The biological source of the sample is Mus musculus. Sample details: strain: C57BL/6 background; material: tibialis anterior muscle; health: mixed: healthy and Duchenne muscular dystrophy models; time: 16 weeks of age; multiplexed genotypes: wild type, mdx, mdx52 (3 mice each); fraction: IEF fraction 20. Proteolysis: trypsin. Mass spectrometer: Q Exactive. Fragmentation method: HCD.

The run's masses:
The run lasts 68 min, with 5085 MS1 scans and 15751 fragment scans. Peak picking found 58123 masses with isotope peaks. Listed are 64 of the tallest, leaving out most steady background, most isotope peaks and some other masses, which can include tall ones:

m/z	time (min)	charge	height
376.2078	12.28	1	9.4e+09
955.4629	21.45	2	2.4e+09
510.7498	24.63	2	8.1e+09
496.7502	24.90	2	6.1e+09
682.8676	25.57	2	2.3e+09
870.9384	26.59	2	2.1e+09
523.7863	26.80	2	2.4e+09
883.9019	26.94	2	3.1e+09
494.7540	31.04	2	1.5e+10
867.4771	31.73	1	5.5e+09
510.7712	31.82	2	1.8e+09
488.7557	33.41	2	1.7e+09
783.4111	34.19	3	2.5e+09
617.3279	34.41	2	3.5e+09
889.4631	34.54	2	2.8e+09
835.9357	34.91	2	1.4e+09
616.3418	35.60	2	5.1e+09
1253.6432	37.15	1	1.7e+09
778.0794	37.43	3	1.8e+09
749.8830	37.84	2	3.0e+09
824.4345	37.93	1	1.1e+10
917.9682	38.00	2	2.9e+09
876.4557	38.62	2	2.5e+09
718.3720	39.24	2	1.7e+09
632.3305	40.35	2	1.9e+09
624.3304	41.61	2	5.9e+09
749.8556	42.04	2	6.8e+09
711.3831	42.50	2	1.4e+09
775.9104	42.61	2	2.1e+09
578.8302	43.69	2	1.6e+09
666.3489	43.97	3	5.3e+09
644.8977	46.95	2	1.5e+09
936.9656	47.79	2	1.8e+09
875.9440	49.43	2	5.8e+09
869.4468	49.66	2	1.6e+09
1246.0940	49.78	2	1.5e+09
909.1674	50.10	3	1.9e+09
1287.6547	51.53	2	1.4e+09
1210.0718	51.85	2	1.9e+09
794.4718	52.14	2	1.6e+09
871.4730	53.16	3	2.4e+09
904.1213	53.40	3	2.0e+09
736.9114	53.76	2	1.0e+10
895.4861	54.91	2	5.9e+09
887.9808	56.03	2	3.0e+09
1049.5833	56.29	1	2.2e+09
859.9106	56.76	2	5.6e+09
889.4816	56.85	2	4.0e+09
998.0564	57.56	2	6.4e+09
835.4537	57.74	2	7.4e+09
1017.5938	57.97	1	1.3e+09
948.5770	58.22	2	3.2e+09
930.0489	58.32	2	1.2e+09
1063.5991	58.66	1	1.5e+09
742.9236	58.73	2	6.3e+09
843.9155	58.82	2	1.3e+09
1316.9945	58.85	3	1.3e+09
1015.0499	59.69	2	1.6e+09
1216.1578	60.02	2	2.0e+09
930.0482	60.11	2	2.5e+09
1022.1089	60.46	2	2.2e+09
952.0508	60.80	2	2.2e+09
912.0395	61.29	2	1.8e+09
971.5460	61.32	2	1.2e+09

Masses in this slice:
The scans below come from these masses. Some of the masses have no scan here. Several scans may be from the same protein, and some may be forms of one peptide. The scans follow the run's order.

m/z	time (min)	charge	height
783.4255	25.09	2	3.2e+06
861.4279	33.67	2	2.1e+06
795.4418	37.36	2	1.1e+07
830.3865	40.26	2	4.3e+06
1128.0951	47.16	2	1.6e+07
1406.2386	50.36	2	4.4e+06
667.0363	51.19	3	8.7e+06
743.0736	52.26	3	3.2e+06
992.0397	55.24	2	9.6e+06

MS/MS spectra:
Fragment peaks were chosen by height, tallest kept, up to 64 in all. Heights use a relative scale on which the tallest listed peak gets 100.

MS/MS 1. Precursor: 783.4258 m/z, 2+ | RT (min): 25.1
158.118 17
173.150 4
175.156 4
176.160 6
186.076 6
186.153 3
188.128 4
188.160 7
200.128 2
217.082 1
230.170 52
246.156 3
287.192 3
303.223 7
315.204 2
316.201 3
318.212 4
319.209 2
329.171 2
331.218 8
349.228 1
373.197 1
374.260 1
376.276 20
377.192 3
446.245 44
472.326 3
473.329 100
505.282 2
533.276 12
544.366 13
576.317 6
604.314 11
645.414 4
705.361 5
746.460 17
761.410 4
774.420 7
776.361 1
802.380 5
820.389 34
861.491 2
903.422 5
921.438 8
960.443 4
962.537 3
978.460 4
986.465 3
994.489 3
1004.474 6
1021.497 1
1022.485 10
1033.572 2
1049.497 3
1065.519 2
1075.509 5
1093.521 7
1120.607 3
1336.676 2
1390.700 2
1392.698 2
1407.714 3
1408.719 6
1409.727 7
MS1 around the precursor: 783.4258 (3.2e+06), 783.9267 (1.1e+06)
Peak labels: 376.276 -> y1 +K(tmt) | 473.329 -> y2 +P | 544.366 -> y3 +A | 645.414 -> y4 +T | 746.460 -> y5 +T | 861.491 -> y6 +D | 962.537 -> y7 +T | 1033.572 -> y8 +A | 1120.607 -> y9 +S | 331.218 -> b1 +(tmt)-T | 446.245 -> b2 +D | 533.276 -> b3 +S | 604.314 -> b4 +A | 705.361 -> b5 +T | 820.389 -> b6 +D | 921.438 -> b7 +T | 1022.485 -> b8 +T | 1093.521 -> b9 +A | 802.380 -> b6-18 | 903.422 -> b7-18 | 1004.474 -> b8-18 | 1075.509 -> b9-18 | 303.223 -> a1 | 505.282 -> a3 | 576.317 -> a4 | 994.489 -> a8 | 1065.519 -> a9 | 774.420 -> p-18^2 | 217.082 -> int TD | 230.170 -> intact tag
Peptide: (tmt)-TDSATDTTAPK(tmt)
Assignment confidence: 99%
From: Fatty acid synthase (Fasn, P19096)

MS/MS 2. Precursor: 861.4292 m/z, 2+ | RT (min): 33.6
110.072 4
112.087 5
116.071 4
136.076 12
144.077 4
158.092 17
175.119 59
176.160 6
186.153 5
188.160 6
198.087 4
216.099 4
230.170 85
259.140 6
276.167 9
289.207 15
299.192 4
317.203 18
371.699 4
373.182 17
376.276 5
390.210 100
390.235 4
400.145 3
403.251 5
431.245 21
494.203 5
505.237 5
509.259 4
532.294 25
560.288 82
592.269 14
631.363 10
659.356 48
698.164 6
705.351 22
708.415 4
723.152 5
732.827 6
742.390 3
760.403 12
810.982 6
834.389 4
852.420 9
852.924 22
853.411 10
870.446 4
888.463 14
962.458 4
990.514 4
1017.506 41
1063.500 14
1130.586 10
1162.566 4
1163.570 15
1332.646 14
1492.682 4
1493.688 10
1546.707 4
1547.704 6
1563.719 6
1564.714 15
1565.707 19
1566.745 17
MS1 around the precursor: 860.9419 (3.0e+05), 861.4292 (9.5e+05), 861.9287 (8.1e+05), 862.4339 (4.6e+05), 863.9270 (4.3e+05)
Peak labels: 175.119 -> y1 +R | 276.167 -> y2 +T | 390.210 -> y3 +N | 505.237 -> y4 +D | 592.269 -> y5 +S | 705.351 -> y6 +I | 834.389 -> y7 +E | 962.458 -> y8 +Q | 1063.500 -> y9 +T | 1162.566 -> y10 +V | 317.203 -> b1 +(tmt)-S | 431.245 -> b2 +N | 560.288 -> b3 +E | 659.356 -> b4 +V | 760.403 -> b5 +T | 888.463 -> b6 +Q | 1017.506 -> b7 +E | 1130.586 -> b8 +I | 1332.646 -> b10 +SD | 158.092 -> y1-17 | 259.140 -> y2-17 | 373.182 -> y3-17 | 742.390 -> b5-18 | 870.446 -> b6-18 | 289.207 -> a1 | 403.251 -> a2 | 532.294 -> a3 | 631.363 -> a4 | 852.420 -> p-18^2 | 852.924 -> p-17^2 | 198.087 -> int NT-18 | 216.099 -> int NT | 112.087 -> Imm-R-17 | 230.170 -> intact tag
Peptide: (tmt)-SNEVTQEISDNTR
Assignment confidence: 99%
From: Mitogen-activated protein kinase kinase kinase kinase 3 (Map4k3, Q99JP0)

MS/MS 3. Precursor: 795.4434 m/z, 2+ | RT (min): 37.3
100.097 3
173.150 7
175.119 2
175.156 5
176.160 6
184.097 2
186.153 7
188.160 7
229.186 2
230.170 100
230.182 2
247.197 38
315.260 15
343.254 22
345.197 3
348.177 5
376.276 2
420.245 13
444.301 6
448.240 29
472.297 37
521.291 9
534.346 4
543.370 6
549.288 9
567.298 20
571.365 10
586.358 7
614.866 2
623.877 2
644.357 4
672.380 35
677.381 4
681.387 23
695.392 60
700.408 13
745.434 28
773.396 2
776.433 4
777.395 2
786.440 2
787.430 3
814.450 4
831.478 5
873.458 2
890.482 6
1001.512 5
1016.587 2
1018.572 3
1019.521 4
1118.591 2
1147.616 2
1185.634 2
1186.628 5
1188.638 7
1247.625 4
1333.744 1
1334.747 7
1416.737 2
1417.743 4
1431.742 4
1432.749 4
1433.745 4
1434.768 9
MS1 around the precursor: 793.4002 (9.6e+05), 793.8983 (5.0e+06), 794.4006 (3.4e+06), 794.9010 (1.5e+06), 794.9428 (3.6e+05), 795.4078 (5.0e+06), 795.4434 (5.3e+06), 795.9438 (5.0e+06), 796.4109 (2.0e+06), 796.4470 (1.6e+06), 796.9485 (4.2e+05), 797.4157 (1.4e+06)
Peak labels: 376.276 -> y1 +K(tmt) | 776.433 -> y4 +K(succ)GD | 890.482 -> y5 +N | 1019.521 -> y6 +E | 1118.591 -> y7 +V | 1247.625 -> y8 +E | 343.254 -> b1 +(tmt)-L | 472.297 -> b2 +E | 571.365 -> b3 +V | 700.408 -> b4 +E | 814.450 -> b5 +N | 873.458 -> y5-17 | 1001.512 -> y6-18 | 315.260 -> a1 | 444.301 -> a2 | 543.370 -> a3 | 786.440 -> p-18^2 | 230.170 -> intact tag
Peptide: (tmt)-LEVENK(succ)GDK(tmt)
Assignment confidence: 85%
From: Myomesin-1 (Myom1, Q62234)

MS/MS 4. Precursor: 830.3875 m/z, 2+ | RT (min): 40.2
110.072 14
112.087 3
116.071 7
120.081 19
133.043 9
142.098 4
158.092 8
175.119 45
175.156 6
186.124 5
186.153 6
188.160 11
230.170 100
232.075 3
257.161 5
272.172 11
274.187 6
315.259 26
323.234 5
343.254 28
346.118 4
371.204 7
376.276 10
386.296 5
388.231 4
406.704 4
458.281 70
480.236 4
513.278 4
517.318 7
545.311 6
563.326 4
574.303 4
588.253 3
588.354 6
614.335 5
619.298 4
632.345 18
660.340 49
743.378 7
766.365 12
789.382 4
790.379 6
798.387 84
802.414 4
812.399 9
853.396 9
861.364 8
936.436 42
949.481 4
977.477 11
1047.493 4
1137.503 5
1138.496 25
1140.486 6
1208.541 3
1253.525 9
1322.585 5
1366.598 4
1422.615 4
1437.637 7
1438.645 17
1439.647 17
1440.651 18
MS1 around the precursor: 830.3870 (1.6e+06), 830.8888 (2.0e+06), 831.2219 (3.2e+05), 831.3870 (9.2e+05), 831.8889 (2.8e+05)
Peak labels: 175.119 -> y1 +R | 274.187 -> y2 +V | 388.231 -> y3 +N | 619.298 -> y5 +C(cam)A | 766.365 -> y6 +F | 853.396 -> y7 +S | 343.254 -> b1 +(tmt)-L | 458.281 -> b2 +D | 545.311 -> b3 +S | 660.340 -> b4 +D | 158.092 -> y1-17 | 257.161 -> y2-17 | 371.204 -> y3-17 | 936.436 -> y8-64 | 1138.496 -> y10-64 | 1253.525 -> y11-64 | 743.378 -> b5-64 | 977.477 -> b7-64 | 1137.503 -> b8-64 | 1208.541 -> b9-64 | 1322.585 -> b10-64 | 315.259 -> a1 | 517.318 -> a3 | 632.345 -> a4 | 798.387 -> p-64^2 | 346.118 -> int C(cam)AN | 112.087 -> Imm-R-17 | 120.081 -> Imm-F | 133.043 -> Imm-C(cam) | 230.170 -> intact tag
Peptide: (tmt)-LDSDM(ox)SFC(cam)ANVR
Assignment confidence: 99%
From: Procollagen-lysine,2-oxoglutarate 5-dioxygenase 1 (Plod1, Q9R0E2)

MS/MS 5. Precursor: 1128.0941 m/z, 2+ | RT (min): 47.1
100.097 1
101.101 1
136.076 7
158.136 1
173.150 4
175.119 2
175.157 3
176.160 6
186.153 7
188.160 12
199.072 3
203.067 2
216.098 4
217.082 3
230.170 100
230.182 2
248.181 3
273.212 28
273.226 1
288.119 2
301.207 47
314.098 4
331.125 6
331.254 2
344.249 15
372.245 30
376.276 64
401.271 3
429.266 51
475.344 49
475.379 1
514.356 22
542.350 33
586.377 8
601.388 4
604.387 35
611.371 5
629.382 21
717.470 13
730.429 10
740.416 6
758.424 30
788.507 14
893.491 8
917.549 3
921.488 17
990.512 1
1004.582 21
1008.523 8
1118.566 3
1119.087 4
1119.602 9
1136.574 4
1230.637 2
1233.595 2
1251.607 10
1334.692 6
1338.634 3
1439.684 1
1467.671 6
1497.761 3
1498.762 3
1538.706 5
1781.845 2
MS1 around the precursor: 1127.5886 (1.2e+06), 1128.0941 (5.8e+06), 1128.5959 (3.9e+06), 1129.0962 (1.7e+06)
Peak labels: 376.276 -> y1 +K(tmt) | 475.344 -> y2 +V | 604.387 -> y3 +E | 717.470 -> y4 +I | 788.507 -> y5 +A | 917.549 -> y6 +E | 1004.582 -> y7 +S | 1119.602 -> y8 +D | 1334.692 -> y10 +SQ | 1497.761 -> y11 +Y | 301.207 -> b1 +(tmt)-A | 372.245 -> b2 +A | 429.266 -> b3 +G | 542.350 -> b4 +L | 629.382 -> b5 +S | 758.424 -> b6 +E | 921.488 -> b7 +Y | 1008.523 -> b8 +S | 1136.574 -> b9 +Q | 1251.607 -> b10 +D | 1338.634 -> b11 +S | 1467.671 -> b12 +E | 1538.706 -> b13 +A | 586.377 -> y3-18 | 1230.637 -> y9-17 | 611.371 -> b5-18 | 740.416 -> b6-18 | 990.512 -> b8-18 | 1118.566 -> b9-18 | 1233.595 -> b10-18 | 273.212 -> a1 | 344.249 -> a2 | 401.271 -> a3 | 514.356 -> a4 | 601.388 -> a5 | 730.429 -> a6 | 893.491 -> a7 | 1439.684 -> a12 | 1119.087 -> p-18^2 | 199.072 -> int SE-18 | 203.067 -> int DS | 216.098 -> int SQ | 217.082 -> int SE | 288.119 -> int SEA | 331.125 -> int SQD | 136.076 -> Imm-Y | 230.170 -> intact tag | 1498.762 -> y11 iso1
Peptide: (tmt)-AAGLSEYSQDSEAIEVK(tmt)
Assignment confidence: 99%
From: Myomesin-1 (Myom1, Q62234)

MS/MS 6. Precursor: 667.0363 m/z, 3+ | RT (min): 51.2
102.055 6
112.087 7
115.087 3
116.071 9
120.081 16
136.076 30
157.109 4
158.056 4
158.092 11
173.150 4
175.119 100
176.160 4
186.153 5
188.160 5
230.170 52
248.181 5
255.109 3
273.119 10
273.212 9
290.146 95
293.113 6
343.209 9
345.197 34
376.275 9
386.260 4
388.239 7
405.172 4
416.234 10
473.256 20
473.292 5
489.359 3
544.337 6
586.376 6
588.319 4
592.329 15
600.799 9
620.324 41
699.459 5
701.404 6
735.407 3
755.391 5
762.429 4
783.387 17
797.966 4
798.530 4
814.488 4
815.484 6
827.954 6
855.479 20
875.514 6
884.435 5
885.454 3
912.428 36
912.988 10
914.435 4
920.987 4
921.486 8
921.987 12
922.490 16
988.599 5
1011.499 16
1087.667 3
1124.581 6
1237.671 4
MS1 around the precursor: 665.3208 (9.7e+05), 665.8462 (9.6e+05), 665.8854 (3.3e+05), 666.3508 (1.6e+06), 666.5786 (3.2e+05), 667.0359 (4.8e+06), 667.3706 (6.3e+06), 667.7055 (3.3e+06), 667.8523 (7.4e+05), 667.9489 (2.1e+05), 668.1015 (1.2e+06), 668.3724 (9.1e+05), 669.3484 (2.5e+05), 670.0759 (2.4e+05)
Peak labels: 175.119 -> y1 +R | 290.146 -> y2 +D | 405.172 -> y3 +D | 762.429 -> y4 +K(tmt) | 875.514 -> y5 +L | 988.599 -> y6 +I | 1087.667 -> y7 +V | 544.337 -> y7^2 | 827.954 -> y12^2 | 345.197 -> b1 +(tmt)-D | 416.234 -> b2 +A | 473.256 -> b3 +G | 620.324 -> b4 +F | 783.387 -> b5 +Y | 912.428 -> b6 +E | 1011.499 -> b7 +V | 1124.581 -> b8 +I | 1237.671 -> b9 +L | 797.966 -> b10^2 +K(tmt) | 855.479 -> b11^2 +D | 912.988 -> b12^2 +D | 157.109 -> y1-18 | 158.092 -> y1-17 | 273.119 -> y2-17 | 388.239 -> a2 | 592.329 -> a4 | 755.391 -> a5 | 884.435 -> a6 | 293.113 -> int YE | 473.292 -> int K(tmt)D | 586.376 -> int LK(tmt)D | 588.319 -> int K(tmt)DD | 699.459 -> int ILK(tmt)D | 701.404 -> int LK(tmt)DD | 102.055 -> Imm-E | 112.087 -> Imm-R-17 | 120.081 -> Imm-F | 136.076 -> Imm-Y | 230.170 -> intact tag
Peptide: (tmt)-DAGFYEVILK(tmt)DDR
Assignment confidence: 99%
From: Myomesin-1 (Myom1, Q62234)

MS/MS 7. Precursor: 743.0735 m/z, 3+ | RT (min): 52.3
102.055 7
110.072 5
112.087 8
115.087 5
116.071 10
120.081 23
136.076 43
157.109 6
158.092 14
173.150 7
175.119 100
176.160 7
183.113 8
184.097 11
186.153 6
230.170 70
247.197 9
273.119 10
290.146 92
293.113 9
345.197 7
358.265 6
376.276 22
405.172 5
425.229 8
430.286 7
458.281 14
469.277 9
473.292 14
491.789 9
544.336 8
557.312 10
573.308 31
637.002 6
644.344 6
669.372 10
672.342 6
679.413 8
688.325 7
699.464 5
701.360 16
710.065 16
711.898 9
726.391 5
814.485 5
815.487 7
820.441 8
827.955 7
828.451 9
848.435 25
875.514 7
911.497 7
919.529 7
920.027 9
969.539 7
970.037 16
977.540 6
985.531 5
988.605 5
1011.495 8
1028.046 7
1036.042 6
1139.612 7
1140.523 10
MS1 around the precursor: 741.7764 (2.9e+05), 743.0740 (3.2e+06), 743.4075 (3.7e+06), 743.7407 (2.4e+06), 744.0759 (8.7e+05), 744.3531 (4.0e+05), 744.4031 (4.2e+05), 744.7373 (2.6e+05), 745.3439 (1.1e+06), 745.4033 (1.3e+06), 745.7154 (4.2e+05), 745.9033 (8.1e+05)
Against scan 6, the neutral mass is about 228.11 Da heavier. Shared peaks include scan 6's y1, y2, y3, y5, y6, y7^2 and y12^2. Moved by the same mass: that scan's b1 to 573.308 (b2 here), b2 to 644.344 (b3 here), b3 to 701.360 (b4 here), b4 to 848.435 (b5 here), b5 to 1011.495 (b6 here).
Peak labels: 175.119 -> y1 +R | 290.146 -> y2 +D | 405.172 -> y3 +D | 875.514 -> y5 +LK(tmt) | 988.605 -> y6 +I | 544.336 -> y7^2 +V | 827.955 -> y12^2 | 458.281 -> b1 +(tmt)-K(succ) | 573.308 -> b2 +D | 644.344 -> b3 +A | 701.360 -> b4 +G | 848.435 -> b5 +F | 1011.495 -> b6 +Y | 969.539 -> b12^2 | 157.109 -> y1-18 | 158.092 -> y1-17 | 273.119 -> y2-17 | 430.286 -> a1 | 820.441 -> a5 | 293.113 -> int YE | 473.292 -> int K(tmt)D | 699.464 -> int ILK(tmt)D | 102.055 -> Imm-E | 112.087 -> Imm-R-17 | 120.081 -> Imm-F | 136.076 -> Imm-Y | 230.170 -> intact tag | 828.451 -> y12^2 iso1 | 970.037 -> b12^2 iso1
Peptide: (tmt)-K(succ)DAGFYEVILK(tmt)DDR
Assignment confidence: 90%
From: Myomesin-1 (Myom1, Q62234)

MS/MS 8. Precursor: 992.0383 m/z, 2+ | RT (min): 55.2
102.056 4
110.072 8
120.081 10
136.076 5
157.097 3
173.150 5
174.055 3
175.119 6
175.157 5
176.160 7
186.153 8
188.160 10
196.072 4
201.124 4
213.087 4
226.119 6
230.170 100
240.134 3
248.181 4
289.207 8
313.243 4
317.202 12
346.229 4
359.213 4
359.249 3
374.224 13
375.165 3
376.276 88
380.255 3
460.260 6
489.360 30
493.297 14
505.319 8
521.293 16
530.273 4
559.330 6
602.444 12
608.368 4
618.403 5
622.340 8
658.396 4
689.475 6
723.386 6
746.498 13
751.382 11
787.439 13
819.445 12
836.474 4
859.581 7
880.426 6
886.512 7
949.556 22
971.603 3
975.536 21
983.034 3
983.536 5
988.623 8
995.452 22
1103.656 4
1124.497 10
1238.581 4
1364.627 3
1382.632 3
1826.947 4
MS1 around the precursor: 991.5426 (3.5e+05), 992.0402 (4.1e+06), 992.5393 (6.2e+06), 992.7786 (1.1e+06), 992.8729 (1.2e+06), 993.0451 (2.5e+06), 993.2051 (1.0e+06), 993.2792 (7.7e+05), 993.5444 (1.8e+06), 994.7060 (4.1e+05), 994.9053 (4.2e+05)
Peak labels: 376.276 -> y1 +K(tmt) | 489.360 -> y2 +L | 602.444 -> y3 +I | 689.475 -> y4 +S | 746.498 -> y5 +G | 859.581 -> y6 +L | 988.623 -> y7 +E | 1103.656 -> y8 +D | 317.202 -> b1 +(tmt)-S | 374.224 -> b2 +G | 521.293 -> b3 +F | 622.340 -> b4 +T | 751.382 -> b5 +E | 880.426 -> b6 +E | 995.452 -> b7 +D | 1124.497 -> b8 +E | 359.249 -> y1-17 | 971.603 -> y7-17 | 723.386 -> y11-17^2 | 289.207 -> a1 | 346.229 -> a2 | 493.297 -> a3 | 983.034 -> p-18^2 | 201.124 -> int SI | 102.056 -> Imm-E | 120.081 -> Imm-F | 230.170 -> intact tag | 983.536 -> p-18^2 iso1
Peptide: (tmt)-SGFTEEDELGSILK(tmt)
Assignment confidence: 75%

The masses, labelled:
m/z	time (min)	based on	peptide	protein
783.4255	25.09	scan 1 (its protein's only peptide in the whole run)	(tmt)-TDSATDTTAPK(tmt)	Fasn (rests on one peptide)
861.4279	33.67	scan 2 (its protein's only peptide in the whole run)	(tmt)-SNEVTQEISDNTR	Map4k3 (rests on one peptide)
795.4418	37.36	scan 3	(tmt)-LEVENK(succ)GDK(tmt)	Myom1
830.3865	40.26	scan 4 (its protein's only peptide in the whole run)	(tmt)-LDSDM(ox)SFC(cam)ANVR	Plod1 (rests on one peptide)
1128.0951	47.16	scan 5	(tmt)-AAGLSEYSQDSEAIEVK(tmt)	Myom1
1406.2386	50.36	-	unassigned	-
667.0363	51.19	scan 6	(tmt)-DAGFYEVILK(tmt)DDR	Myom1
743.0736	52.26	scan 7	(tmt)-K(succ)DAGFYEVILK(tmt)DDR	Myom1
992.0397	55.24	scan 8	(tmt)-SGFTEEDELGSILK(tmt) (uncertain)	-

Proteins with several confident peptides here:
- Scans 3, 5, 6 and 7: 4 peptides of Myomesin-1 (Myom1, Q62234). These scans cover residues 796-812, 1166-1174 and 1403-1416 of its 1667 residues.